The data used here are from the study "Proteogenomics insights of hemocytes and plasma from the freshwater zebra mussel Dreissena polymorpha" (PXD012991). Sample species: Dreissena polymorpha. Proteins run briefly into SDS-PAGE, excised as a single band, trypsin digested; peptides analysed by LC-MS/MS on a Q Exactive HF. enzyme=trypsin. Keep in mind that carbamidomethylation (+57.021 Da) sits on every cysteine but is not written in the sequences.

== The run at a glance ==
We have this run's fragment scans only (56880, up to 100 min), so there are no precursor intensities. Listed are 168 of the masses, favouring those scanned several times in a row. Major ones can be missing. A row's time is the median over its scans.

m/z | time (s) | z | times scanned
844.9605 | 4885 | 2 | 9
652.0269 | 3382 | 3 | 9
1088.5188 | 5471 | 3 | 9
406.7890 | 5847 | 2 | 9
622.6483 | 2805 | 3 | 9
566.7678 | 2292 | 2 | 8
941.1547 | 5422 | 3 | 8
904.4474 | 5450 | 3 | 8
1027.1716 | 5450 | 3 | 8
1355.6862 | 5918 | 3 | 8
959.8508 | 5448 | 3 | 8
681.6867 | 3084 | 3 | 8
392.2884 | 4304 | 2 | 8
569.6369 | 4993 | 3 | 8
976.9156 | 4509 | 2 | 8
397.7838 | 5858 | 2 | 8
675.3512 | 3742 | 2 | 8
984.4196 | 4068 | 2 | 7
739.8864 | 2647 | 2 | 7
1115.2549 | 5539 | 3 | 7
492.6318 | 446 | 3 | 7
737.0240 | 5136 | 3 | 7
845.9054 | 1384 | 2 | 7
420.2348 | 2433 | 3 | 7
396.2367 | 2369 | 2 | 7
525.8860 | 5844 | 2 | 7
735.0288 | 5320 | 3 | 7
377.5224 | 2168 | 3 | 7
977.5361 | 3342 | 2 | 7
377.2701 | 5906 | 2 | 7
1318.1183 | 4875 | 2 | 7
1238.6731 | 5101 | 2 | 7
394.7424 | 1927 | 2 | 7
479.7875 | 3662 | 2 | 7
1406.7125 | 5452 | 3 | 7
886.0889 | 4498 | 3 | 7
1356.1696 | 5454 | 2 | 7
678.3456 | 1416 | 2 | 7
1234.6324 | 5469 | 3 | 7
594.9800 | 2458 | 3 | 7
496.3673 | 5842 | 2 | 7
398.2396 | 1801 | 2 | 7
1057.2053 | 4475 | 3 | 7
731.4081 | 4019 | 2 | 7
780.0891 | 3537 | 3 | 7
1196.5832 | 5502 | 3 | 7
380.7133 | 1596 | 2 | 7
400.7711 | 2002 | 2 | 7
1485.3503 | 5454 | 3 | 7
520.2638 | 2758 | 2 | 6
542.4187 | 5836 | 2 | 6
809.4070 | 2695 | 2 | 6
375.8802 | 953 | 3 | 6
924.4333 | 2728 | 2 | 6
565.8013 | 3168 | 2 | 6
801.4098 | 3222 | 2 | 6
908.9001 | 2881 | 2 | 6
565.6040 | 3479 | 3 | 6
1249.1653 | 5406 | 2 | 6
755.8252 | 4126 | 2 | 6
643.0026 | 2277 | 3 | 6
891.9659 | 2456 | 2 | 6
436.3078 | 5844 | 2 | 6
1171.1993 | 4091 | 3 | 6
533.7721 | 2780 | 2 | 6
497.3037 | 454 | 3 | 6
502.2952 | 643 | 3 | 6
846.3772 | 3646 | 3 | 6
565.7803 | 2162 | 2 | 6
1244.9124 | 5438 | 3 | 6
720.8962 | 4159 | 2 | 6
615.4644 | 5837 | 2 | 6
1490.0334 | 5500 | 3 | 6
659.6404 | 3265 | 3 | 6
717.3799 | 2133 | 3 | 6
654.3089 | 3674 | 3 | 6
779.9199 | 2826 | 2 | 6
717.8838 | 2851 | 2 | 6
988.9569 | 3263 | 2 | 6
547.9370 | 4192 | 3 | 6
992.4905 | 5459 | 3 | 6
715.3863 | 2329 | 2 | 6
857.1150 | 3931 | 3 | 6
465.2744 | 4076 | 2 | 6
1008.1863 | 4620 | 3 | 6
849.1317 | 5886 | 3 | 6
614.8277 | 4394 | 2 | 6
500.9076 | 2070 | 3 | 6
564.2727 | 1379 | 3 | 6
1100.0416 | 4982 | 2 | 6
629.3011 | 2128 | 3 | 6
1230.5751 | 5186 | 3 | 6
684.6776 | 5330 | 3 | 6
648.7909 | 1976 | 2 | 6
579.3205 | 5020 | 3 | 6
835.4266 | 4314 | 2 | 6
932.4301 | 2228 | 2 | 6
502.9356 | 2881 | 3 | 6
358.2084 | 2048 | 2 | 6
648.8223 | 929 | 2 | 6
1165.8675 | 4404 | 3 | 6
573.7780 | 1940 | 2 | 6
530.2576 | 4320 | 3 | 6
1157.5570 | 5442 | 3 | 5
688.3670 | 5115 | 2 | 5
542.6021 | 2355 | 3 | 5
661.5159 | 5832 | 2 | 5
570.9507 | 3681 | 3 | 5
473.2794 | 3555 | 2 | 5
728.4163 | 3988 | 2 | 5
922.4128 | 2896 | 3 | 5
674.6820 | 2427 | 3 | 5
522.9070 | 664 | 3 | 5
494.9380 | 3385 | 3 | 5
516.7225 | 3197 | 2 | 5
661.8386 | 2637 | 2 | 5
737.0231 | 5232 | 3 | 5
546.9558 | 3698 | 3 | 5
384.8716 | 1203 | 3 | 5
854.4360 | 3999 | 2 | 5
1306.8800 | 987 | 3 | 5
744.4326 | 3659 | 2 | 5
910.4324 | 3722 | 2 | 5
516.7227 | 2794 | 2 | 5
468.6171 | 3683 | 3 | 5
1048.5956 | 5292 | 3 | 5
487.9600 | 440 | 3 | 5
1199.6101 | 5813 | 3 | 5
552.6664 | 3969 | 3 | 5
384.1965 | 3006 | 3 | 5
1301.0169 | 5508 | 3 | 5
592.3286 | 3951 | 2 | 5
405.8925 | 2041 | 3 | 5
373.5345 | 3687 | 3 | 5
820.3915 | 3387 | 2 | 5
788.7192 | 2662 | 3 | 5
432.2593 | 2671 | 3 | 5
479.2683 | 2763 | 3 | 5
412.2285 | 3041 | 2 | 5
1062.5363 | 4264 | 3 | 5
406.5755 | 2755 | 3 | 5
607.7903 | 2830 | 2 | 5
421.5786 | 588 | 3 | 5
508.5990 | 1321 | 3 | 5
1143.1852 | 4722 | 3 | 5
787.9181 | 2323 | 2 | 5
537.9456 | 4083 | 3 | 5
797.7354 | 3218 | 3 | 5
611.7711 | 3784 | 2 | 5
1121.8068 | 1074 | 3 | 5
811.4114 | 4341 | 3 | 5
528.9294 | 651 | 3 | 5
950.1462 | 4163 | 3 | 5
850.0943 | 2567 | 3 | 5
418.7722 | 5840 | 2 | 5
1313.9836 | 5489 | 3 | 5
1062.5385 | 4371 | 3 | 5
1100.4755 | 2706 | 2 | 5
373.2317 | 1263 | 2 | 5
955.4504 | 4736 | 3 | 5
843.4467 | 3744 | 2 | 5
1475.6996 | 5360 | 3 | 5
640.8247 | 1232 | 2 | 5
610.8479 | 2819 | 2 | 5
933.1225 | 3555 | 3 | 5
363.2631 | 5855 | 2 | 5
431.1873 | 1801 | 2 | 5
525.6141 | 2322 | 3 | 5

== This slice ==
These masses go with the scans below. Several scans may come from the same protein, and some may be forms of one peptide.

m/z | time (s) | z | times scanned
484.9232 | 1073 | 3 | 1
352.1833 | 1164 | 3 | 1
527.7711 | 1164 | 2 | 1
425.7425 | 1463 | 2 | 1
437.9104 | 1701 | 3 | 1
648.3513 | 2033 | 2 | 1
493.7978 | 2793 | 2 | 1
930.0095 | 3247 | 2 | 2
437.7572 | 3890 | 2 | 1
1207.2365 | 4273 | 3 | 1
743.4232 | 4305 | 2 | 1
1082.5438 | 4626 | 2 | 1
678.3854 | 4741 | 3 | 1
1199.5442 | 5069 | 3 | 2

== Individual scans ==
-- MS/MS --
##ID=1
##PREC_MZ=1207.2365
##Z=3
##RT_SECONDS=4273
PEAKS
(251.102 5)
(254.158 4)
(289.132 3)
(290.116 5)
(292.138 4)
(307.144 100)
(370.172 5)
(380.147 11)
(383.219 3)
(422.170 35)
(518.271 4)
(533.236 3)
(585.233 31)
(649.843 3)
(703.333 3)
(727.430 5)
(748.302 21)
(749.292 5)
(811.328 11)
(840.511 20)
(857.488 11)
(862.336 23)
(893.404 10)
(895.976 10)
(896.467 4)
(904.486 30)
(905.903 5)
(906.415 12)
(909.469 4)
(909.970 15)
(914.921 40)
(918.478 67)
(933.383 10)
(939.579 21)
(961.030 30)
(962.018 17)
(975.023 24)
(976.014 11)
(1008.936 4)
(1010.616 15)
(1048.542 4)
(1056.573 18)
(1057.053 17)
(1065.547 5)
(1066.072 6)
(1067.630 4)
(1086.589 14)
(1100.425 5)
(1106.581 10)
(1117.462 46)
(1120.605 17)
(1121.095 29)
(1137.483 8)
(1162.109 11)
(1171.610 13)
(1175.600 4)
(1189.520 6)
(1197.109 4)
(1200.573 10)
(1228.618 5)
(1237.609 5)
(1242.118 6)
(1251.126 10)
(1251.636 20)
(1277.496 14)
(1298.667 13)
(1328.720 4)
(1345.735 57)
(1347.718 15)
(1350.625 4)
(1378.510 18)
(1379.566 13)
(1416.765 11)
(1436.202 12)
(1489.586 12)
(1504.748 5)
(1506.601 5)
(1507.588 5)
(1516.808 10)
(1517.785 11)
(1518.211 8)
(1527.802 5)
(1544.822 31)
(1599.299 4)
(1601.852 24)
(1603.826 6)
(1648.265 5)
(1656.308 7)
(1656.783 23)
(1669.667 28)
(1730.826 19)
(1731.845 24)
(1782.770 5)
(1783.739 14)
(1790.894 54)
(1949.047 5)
Peak labels:
254.158,b2
289.132,y2-H2O
290.116,y2-NH3
307.144,y2
370.172,internal PSAN
383.219,b3-H2O
422.170,y3
533.236,internal PSANY
585.233,y4
727.430,b7
748.302,y5
840.511,b8
862.336,y6
909.469,b18-H2O++
909.970,b18-NH3++
918.478,b18++
933.383,y7
939.579,b9
975.023,b19++
1008.936,y16++
1010.616,b10
1056.573,b20++
1067.630,b11
1100.425,y9-NH3
1117.462,y9
1120.605,b21++
1162.109,b22-H2O++
1200.573,prec-H2O+++
1242.118,b23-H2O++
1251.126,b23++
1251.636,b23++ 13C
1277.496,y10
1328.720,b13-NH3
1345.735,b13
1416.765,b14
1489.586,y12-NH3
1506.601,y12
1527.802,b15-NH3
1544.822,b15
1601.852,b16
1656.308,b30++
1669.667,y13
1782.770,y14
1949.047,b19
Putative IDs:
  RPFGVGLLVAGYDAQGPHIYQTCPSANYYDCK isolated at M+2 (90%)
  RPFGVGLLVAGYDAQGPHIYQ[Deamidated]TCPSANYYDCK isolated at M+1 (5%)
The extra dalton could be deamidation or an isotope peak.
Source protein: Proteasome subunit alpha type (DPMN_044911, A0A9D4HZ59)

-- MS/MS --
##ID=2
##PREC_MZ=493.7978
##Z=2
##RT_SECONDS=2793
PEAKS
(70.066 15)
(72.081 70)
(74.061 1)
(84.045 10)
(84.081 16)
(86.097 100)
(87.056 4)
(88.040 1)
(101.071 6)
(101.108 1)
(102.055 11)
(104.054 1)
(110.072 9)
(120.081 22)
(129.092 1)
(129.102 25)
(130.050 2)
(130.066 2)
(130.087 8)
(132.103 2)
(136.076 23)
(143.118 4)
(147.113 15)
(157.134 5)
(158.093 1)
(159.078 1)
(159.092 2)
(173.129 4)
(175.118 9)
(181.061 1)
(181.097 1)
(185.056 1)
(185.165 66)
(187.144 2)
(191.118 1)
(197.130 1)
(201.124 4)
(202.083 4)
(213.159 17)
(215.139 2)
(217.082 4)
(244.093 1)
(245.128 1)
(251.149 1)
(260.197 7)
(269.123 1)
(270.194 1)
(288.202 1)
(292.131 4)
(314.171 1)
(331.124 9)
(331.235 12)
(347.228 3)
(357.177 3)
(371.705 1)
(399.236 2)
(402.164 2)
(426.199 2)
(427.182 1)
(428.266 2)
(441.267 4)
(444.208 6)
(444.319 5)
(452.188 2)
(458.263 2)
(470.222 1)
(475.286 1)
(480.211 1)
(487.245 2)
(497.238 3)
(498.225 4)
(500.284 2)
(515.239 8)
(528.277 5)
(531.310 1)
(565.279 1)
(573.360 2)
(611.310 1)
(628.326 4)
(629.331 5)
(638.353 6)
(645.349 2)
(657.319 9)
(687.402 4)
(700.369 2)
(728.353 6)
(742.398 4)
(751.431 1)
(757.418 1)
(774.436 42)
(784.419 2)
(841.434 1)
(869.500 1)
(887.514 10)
Peak labels:
72.081,Imm-V
84.045,Imm-E-H2O
84.081,Imm-K-NH3
86.097,Imm-L/I
87.056,Imm-N
101.108,Imm-K
102.055,Imm-E
129.102,y1-H2O
130.087,y1-NH3
147.113,y1
173.129,internal LS-CO
185.165,a2
201.124,internal LS
202.083,internal SN
213.159,b2
244.093,internal NE
260.197,y2
314.171,internal ELA
331.124,internal SNE
331.235,y3
357.177,internal NEL
444.208,internal LSNE
444.319,y4
573.360,y5
638.353,b6-H2O
687.402,y6
774.436,y7
869.500,y8-H2O
887.514,y8
Putative IDs:
  VLSNELALK (99%)
Source protein: C1q domain-containing protein (DPMN_085400, A0A9D3YCC4)

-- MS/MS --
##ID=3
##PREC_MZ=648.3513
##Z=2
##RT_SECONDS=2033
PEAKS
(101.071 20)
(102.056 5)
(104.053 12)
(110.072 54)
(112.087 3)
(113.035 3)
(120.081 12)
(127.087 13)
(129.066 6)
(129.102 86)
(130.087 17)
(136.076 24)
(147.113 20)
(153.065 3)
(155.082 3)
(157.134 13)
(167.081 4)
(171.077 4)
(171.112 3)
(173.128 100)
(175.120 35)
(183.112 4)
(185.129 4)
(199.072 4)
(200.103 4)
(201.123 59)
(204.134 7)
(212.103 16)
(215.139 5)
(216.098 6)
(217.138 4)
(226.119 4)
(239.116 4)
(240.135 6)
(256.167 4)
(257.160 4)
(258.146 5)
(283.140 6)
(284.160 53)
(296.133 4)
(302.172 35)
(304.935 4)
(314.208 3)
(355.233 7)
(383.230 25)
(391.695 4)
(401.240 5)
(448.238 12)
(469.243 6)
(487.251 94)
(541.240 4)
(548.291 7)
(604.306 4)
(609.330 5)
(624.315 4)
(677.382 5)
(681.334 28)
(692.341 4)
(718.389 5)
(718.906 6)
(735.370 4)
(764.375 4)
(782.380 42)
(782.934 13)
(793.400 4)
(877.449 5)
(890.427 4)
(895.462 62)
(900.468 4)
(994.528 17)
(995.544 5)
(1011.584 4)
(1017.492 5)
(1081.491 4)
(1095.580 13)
Peak labels:
102.056,Imm-E
110.072,Imm-H
127.087,internal PG-CO
129.102,y1-H2O
130.087,y1-NH3
147.113,y1
155.082,internal PG
173.128,a2
183.112,b2-H2O
201.123,b2
204.134,y2
215.139,internal LT
284.160,b3-H2O
302.172,b3
314.208,internal LTV
383.230,b4-H2O
391.695,y8++
401.240,b4
448.238,y9++
469.243,y5-H2O
487.251,y5
548.291,y11++
624.315,y6
681.334,y7
764.375,y8-H2O
782.380,y8
877.449,y9-H2O
895.462,y9
994.528,y10
1095.580,y11
Putative IDs:
  SLTVLTGHPGEGK (99%)
Source protein: Novel STAND NTPase 3 domain-containing protein (DPMN_129878, A0A9D4K0Y2)

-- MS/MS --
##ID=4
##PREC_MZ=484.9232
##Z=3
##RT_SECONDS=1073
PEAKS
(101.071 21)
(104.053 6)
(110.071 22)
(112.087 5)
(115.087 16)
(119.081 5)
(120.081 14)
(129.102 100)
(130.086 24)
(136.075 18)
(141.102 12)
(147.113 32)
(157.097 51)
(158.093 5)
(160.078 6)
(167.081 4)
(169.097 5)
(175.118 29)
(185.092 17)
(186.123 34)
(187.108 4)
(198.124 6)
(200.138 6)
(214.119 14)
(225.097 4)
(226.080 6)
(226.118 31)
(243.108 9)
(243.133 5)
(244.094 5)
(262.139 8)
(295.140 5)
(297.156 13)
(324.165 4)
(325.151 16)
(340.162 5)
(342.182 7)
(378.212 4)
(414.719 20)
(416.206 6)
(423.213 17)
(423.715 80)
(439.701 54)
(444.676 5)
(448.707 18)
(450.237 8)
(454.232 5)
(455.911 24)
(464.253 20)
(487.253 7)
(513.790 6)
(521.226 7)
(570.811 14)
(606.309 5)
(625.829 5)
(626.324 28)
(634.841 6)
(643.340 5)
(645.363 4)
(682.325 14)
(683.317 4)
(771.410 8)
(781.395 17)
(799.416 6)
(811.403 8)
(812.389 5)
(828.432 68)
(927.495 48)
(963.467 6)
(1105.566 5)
Peak labels:
101.071,Imm-Q
112.087,Imm-R-NH3
129.102,y1-H2O
130.086,y1-NH3
147.113,y1
157.097,a2
167.081,b2-H2O
185.092,b2
262.139,y2
295.140,b3-H2O
340.162,internal PQN
414.719,y7++
455.911,y12+++
464.253,y8++
487.253,y4
513.790,y9++
570.811,y10++
625.829,y11-H2O++
626.324,y5-NH3
634.841,y11++
771.410,y6
811.403,y7-NH3
828.432,y7
927.495,y8
Putative IDs:
  SPQNVVGQRPQDK (99%)
Source protein: non-specific serine/threonine protein kinase (DPMN_135531, A0A9D4JFW1)

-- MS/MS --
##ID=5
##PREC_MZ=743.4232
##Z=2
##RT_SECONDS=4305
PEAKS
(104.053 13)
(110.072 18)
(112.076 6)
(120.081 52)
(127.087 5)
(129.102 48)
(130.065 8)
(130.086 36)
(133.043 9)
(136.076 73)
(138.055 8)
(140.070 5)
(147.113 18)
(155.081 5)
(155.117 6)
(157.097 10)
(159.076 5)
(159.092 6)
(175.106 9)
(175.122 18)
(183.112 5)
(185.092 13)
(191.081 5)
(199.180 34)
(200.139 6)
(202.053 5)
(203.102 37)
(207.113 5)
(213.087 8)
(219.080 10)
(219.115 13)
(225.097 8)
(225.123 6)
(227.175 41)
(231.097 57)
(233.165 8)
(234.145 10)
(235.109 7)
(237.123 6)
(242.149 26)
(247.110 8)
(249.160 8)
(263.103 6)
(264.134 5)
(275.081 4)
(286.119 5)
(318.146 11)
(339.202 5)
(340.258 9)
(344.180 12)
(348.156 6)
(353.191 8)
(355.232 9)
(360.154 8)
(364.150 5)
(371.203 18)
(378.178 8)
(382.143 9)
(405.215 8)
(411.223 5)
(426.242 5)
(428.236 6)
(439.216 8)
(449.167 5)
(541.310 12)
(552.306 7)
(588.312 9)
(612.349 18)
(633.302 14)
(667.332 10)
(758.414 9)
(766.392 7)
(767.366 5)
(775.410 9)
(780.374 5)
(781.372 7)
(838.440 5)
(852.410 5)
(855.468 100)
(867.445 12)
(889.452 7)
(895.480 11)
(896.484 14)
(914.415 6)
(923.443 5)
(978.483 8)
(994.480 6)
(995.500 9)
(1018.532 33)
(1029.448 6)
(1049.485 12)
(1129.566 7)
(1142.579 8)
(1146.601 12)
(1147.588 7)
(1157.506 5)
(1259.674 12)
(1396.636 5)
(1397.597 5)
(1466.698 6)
Peak labels:
136.076,Imm-Y
175.122,y1
199.180,a2
227.175,b2
242.149,internal GIA
318.146,internal YPG
339.202,internal PGIA
340.258,b3
355.232,internal ILQ
371.203,y7-NH3++
405.215,internal LQY
428.236,y8++
588.312,y5
758.414,y7
838.440,y8-NH3
855.468,y8
1018.532,y9
1129.566,y10-NH3
1146.601,y10
1259.674,y11
Putative IDs:
  IILQYPGIAINDR (99%)
Source protein: Novel STAND NTPase 3 domain-containing protein (DPMN_129878, A0A9D4K0Y2)
Probable second peptide in the scan: TELFQTVDLYEK/2 at m/z 743.37, with y1 147.113, b2 231.097, b3 344.180, y3 439.216, y4 552.306, y5 667.332, y6 766.392, y7 867.445, y8 995.500, y9 1142.579

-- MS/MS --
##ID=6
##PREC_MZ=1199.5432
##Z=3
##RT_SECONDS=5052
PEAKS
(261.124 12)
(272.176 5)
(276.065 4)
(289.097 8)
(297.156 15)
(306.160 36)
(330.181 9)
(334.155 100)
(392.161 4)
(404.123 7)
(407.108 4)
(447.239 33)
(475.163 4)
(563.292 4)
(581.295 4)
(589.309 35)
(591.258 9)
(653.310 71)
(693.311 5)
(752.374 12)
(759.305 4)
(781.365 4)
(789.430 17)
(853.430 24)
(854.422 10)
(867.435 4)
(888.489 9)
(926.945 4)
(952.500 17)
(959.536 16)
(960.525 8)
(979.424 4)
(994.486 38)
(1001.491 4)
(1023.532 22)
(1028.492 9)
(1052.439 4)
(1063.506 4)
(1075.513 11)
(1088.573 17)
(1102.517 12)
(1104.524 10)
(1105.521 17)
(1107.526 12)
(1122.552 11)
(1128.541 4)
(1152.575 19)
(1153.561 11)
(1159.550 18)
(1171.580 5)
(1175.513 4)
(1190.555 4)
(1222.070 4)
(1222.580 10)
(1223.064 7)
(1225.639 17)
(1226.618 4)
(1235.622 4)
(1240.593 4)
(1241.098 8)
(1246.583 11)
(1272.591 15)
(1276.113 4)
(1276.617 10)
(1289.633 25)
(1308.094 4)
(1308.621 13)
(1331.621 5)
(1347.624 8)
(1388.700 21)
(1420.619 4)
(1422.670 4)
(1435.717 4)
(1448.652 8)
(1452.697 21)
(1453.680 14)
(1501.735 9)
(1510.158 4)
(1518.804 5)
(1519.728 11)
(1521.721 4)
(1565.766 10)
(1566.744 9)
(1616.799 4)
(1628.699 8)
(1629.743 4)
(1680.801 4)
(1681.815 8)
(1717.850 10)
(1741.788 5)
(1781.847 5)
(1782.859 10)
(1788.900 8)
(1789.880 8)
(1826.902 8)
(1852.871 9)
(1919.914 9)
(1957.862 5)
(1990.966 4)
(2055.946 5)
Peak labels: nothing assigned
Putative IDs: no confident match

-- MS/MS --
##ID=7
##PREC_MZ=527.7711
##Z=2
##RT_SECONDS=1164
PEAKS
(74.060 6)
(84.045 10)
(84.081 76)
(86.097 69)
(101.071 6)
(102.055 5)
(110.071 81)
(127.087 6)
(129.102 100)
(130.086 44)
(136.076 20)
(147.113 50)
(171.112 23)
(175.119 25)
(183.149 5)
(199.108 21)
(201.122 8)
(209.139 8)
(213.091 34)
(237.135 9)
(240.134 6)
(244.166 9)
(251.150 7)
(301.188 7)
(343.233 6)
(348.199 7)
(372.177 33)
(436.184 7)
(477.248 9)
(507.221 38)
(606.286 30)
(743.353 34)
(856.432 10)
Peak labels:
74.060,a1
84.045,Imm-E-H2O
84.081,Imm-K-NH3
86.097,Imm-L/I
102.055,Imm-E
110.071,Imm-H
129.102,y1-H2O
130.086,y1-NH3
147.113,y1
171.112,a2
199.108,b2
209.139,internal HV-CO
237.135,internal HV
251.150,internal LH
372.177,y6++
436.184,y3
477.248,y8++
507.221,y4
606.286,y5
743.353,y6
856.432,y7
Putative IDs:
  TPLHVACEK (99%)
Source protein: Novel STAND NTPase 3 domain-containing protein (DPMN_129878, A0A9D4K0Y2)

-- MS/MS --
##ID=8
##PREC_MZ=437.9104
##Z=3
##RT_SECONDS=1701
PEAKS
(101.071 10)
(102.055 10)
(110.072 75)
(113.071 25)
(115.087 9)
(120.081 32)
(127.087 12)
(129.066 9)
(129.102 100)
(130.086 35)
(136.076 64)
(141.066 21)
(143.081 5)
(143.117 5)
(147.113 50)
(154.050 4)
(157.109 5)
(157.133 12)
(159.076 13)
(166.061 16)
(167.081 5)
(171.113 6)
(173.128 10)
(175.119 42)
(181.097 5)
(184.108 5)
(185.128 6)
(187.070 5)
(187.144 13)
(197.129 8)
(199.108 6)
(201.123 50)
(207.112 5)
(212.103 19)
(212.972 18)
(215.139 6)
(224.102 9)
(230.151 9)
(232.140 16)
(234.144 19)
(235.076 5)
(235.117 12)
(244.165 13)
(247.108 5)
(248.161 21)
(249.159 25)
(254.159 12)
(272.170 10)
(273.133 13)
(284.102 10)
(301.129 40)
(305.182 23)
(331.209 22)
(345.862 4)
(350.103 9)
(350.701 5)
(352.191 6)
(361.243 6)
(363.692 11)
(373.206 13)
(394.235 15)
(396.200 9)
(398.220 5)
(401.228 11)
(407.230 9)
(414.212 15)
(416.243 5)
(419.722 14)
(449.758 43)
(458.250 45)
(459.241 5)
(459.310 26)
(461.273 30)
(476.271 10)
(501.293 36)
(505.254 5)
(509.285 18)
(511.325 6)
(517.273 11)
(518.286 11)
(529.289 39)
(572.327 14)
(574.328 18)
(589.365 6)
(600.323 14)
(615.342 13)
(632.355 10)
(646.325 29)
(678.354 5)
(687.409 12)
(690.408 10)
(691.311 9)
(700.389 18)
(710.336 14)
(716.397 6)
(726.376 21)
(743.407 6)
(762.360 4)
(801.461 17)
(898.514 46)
Peak labels:
110.072,Imm-H
136.076,Imm-Y
157.109,y1-H2O
175.119,y1
230.151,y4++
232.140,y2
249.159,a2
331.209,y3
345.862,y9+++
396.200,b3-H2O
401.228,y7++
414.212,b3
449.758,y8++
459.310,y4
509.285,y9-H2O++
518.286,y9++
574.328,y5
687.409,y6
801.461,y7
898.514,y8
Putative IDs:
  IYHPNIDKVGR (99%)
Source protein: UBC core domain-containing protein (DPMN_121112, A0A9D4JQT1)

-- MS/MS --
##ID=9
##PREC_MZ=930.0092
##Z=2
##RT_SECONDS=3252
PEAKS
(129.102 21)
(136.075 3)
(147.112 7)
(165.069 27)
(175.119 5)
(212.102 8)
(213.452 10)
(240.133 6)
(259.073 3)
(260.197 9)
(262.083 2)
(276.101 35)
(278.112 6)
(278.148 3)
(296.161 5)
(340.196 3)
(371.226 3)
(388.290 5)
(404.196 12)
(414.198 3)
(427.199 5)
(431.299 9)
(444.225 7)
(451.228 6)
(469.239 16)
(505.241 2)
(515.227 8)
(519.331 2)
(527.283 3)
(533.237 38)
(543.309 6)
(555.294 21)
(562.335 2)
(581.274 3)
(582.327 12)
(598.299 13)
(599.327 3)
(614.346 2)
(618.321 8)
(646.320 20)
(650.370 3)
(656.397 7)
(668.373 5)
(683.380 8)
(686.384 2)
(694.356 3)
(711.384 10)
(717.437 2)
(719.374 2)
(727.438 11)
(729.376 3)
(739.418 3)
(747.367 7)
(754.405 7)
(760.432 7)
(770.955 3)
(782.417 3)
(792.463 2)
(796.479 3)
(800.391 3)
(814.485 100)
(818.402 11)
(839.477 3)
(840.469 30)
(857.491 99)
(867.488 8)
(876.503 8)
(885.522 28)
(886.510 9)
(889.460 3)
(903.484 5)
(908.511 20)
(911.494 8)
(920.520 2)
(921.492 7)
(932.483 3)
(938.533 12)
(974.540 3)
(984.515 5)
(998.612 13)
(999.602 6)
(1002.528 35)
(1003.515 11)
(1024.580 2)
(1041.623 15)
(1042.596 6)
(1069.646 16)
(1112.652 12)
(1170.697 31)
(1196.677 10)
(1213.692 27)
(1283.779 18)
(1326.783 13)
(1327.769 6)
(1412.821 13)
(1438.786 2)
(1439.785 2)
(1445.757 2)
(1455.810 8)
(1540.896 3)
Peak labels: nothing assigned
Putative IDs: no peptide assigned

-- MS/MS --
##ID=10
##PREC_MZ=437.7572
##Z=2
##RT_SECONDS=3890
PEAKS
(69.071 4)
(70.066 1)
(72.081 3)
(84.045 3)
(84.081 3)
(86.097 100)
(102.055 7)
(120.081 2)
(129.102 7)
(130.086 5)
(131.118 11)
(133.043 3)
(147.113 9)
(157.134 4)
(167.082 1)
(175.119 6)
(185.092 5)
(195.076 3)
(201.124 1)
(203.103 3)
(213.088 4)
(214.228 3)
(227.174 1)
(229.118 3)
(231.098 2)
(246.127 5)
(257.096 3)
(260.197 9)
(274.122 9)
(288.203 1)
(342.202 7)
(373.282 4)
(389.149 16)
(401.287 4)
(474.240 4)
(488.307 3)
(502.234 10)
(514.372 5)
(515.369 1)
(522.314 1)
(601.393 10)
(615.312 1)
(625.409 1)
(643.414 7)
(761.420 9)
Peak labels:
84.081,Imm-K-NH3
86.097,Imm-L/I
129.102,y1-H2O
130.086,y1-NH3
133.043,Imm-C(cam)
147.113,y1
201.124,internal LD-CO
227.174,internal IL
229.118,internal LD
246.127,a2
260.197,y2
274.122,b2
342.202,internal LDI
373.282,y3
389.149,internal CLD
474.240,a4
488.307,y4
502.234,b4
601.393,y5
615.312,b5
761.420,y6
Putative IDs:
  ICLDILK (98%)
Source protein: UBC core domain-containing protein (DPMN_121112, A0A9D4JQT1)

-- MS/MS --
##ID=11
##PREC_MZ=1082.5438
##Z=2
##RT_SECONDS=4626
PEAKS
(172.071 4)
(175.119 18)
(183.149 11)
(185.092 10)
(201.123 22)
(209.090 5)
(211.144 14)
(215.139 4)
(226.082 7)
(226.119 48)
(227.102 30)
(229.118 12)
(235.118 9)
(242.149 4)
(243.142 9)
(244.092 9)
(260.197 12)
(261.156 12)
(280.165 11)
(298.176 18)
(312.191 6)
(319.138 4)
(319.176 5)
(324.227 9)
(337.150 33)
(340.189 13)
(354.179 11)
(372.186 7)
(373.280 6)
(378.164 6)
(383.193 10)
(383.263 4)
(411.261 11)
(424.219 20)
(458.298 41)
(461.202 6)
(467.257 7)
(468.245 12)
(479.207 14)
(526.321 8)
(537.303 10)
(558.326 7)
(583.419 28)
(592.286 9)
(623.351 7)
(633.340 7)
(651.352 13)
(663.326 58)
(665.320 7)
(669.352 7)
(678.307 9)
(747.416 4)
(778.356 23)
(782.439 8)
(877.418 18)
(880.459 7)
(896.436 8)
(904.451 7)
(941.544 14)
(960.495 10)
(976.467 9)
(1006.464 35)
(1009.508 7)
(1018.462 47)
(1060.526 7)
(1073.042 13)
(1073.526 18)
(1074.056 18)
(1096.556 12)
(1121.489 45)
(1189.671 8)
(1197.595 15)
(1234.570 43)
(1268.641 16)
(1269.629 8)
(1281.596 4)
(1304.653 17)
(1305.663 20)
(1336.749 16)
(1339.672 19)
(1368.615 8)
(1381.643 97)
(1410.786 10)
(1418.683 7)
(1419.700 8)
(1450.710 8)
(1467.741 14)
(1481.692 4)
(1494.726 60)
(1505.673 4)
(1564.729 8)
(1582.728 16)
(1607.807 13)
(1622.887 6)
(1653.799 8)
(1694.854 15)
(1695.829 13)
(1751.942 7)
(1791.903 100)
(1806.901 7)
Peak labels:
175.119,y1
185.092,internal PS
201.123,internal SI
226.082,b2-H2O
229.118,internal ID
244.092,b2
280.165,internal PSI-H2O
298.176,internal PSI
319.176,y3
354.179,b3-H2O
372.186,b3
411.261,internal PSII
479.207,y4
558.326,internal PSIIF
592.286,y5
651.352,b6-H2O
663.326,y6
669.352,b6
778.356,y7
782.439,b7
877.418,y8
896.436,y16++
960.495,y17++
1006.464,y9
1073.042,prec-H2O++
1073.526,prec-NH3++
1121.489,y10
1234.570,y11
1268.641,b11-H2O
1269.629,b11-NH3
1381.643,y12
1494.726,y13
1607.807,y14
1694.854,y15
1791.903,y16
Putative IDs:
  ENKPSIIFIDEVDALCGSR isolated at M+1 (90%)
Source protein: vesicle-fusing ATPase (DPMN_176516, A0A9D4E720)

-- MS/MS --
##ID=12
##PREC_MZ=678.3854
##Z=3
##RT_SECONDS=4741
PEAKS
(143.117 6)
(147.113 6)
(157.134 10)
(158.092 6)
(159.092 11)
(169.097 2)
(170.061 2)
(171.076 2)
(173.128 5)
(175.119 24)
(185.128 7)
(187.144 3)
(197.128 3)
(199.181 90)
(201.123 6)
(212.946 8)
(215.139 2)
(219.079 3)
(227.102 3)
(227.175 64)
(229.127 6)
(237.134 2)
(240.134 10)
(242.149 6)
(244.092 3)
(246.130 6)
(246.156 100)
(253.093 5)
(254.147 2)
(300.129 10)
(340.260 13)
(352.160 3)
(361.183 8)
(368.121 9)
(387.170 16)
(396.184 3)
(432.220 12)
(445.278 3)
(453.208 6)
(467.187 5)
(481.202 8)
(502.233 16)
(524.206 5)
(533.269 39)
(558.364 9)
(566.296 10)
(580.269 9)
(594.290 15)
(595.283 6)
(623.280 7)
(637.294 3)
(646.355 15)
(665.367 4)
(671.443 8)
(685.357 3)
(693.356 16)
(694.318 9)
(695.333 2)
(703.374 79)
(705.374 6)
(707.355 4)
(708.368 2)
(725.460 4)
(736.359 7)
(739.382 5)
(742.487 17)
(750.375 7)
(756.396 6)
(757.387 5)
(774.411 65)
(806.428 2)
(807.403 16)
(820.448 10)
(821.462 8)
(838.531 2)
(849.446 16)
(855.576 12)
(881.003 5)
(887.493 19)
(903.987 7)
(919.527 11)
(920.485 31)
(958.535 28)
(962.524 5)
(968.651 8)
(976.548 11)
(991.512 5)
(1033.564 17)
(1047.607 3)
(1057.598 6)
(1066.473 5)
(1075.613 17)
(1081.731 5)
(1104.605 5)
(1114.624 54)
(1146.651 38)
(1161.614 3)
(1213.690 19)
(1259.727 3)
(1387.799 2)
Peak labels:
157.134,internal AI-CO
158.092,y1-NH3
175.119,y1
185.128,internal AI
187.144,internal LT-CO
197.128,internal LT-H2O
199.181,a2
215.139,internal LT
227.175,b2
229.127,y2-NH3
237.134,internal HV
242.149,internal IAG
246.156,y2
253.093,internal DH
340.260,b3
352.160,internal DHV
361.183,y3
368.121,internal DDH
432.220,y4
467.187,internal DDHV
481.202,internal IDDH
533.269,y5
646.355,y6
685.357,y7-H2O
703.374,y7
756.396,y8-H2O
757.387,y8-NH3
774.411,y8
820.448,b7
887.493,y9
903.987,y18++
919.527,b8
958.535,y10
976.548,b9
1057.598,y11
1075.613,b10
1114.624,y12
1146.651,b11
1213.690,y13
1259.727,b12
1387.799,b14
Putative IDs:
  ILLIDDHVGVAIAGLTADAR (99%)
Source protein: Proteasome subunit alpha type (DPMN_044911, A0A9D4HZ59)

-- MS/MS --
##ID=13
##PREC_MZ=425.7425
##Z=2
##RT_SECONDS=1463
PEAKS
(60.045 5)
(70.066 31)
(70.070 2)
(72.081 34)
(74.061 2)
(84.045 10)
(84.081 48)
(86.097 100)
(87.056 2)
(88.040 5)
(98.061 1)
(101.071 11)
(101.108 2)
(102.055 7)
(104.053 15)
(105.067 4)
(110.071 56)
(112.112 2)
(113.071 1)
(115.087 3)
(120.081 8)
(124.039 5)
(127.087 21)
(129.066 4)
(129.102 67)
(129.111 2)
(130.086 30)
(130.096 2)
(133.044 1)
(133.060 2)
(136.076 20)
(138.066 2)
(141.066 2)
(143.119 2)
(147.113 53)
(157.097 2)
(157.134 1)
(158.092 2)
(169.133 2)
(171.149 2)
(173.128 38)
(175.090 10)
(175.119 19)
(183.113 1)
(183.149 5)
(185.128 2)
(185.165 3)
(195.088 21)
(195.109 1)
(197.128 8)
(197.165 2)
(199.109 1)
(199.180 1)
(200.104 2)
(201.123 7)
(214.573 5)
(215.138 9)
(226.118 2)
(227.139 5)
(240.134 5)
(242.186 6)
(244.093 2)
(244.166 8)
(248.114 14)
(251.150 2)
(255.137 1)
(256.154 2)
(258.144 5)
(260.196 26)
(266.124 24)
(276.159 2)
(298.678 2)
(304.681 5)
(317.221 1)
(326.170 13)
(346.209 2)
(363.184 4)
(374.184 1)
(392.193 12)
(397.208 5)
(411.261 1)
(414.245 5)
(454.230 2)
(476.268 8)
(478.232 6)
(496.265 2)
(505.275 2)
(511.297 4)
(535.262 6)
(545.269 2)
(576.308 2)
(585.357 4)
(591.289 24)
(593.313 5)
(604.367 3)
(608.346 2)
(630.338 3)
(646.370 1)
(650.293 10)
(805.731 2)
Peak labels:
70.066,Imm-P
84.081,Imm-K-NH3
86.097,Imm-L/I
88.040,Imm-D
101.071,internal GA-CO
101.108,Imm-K
110.071,Imm-H
129.066,internal GA
129.102,y1-H2O
130.086,y1-NH3
147.113,y1
195.088,b2
226.118,internal GAP
242.186,y2-H2O
248.114,b3-H2O
260.196,y2
266.124,b3
326.170,internal PLD
363.184,b4
397.208,internal APLD
476.268,b5
585.357,y5
591.289,b6
Putative IDs:
  HGAPLDIK (99%)
Source protein: Novel STAND NTPase 3 domain-containing protein (DPMN_129878, A0A9D4K0Y2)

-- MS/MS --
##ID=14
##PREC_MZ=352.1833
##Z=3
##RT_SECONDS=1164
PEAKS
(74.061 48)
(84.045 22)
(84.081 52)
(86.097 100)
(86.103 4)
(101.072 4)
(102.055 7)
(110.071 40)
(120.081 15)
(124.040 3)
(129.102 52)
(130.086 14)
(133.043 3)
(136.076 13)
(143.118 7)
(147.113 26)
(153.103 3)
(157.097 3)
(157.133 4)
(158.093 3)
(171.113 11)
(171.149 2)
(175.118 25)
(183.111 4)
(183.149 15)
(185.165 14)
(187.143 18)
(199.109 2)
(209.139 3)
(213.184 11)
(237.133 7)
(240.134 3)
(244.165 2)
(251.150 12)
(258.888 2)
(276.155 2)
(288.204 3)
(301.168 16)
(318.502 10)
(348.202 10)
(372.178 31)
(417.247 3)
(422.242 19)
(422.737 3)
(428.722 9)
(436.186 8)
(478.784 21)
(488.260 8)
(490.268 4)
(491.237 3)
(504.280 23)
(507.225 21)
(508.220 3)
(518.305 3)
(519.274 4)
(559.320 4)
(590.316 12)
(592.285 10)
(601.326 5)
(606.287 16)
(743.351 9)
The same neutral mass as scan 7, in a different charge state and at about the same time. The peaks in common include that scan's b2, y1, y3, y4, y5, y6 and y6++.
Peak labels:
74.061,y1++
84.045,Imm-E-H2O
84.081,Imm-K-NH3
86.097,Imm-L/I
102.055,Imm-E
110.071,Imm-H
129.102,y1-H2O
130.086,y1-NH3
133.043,Imm-C(cam)
147.113,y1
171.113,a2
199.109,b2
209.139,internal HV-CO
237.133,internal HV
251.150,internal LH
276.155,y2
318.502,y8+++
348.202,internal PLH
372.178,y6++
428.722,y7++
436.186,y3
507.225,y4
518.305,internal PLHVA
606.287,y5
743.351,y6
Putative IDs:
  TPLHVACEK (99%)
Source protein: Novel STAND NTPase 3 domain-containing protein (DPMN_129878, A0A9D4K0Y2)

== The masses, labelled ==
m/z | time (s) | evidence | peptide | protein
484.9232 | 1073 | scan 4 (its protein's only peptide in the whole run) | SPQNVVGQRPQDK | non-specific serine/threonine protein kinase (A0A9D4JFW1) (rests on one peptide)
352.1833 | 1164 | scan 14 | TPLHVACEK | Novel STAND NTPase 3 domain-containing protein (A0A9D4K0Y2)
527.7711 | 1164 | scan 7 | TPLHVACEK | Novel STAND NTPase 3 domain-containing protein (A0A9D4K0Y2)
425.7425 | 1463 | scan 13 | HGAPLDIK | Novel STAND NTPase 3 domain-containing protein (A0A9D4K0Y2)
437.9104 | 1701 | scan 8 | IYHPNIDKVGR | UBC core domain-containing protein (A0A9D4JQT1)
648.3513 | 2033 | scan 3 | SLTVLTGHPGEGK | Novel STAND NTPase 3 domain-containing protein (A0A9D4K0Y2)
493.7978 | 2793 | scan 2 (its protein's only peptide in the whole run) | VLSNELALK | C1q domain-containing protein (A0A9D3YCC4) (rests on one peptide)
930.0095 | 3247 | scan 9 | unlabelled | -
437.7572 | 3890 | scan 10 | ICLDILK | UBC core domain-containing protein (A0A9D4JQT1)
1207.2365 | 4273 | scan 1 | RPFGVGLLVAGYDAQGPHIYQTCPSANYYDCK isolated at M+2 | Proteasome subunit alpha type (A0A9D4HZ59)
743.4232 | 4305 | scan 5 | IILQYPGIAINDR | Novel STAND NTPase 3 domain-containing protein (A0A9D4K0Y2)
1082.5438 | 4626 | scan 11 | ENKPSIIFIDEVDALCGSR isolated at M+1 | vesicle-fusing ATPase (A0A9D4E720)
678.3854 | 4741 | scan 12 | ILLIDDHVGVAIAGLTADAR | Proteasome subunit alpha type (A0A9D4HZ59)
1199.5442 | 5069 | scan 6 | unlabelled | -

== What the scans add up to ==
- Scans 1 and 12: 2 peptides of Proteasome subunit alpha type (DPMN_044911, A0A9D4HZ59). These scans cover residues 63-82 and 126-157 of its 281 residues.
- Scans 3, 5, 7, 13 and 14: 4 peptides of Novel STAND NTPase 3 domain-containing protein (DPMN_129878, A0A9D4K0Y2). These scans cover residues 6-18, 539-551, 612-619 and 798-806 of its 972 residues.
- Scans 8 and 10: 2 peptides of UBC core domain-containing protein (DPMN_121112, A0A9D4JQT1). These scans cover residues 76-93 of its 152 residues.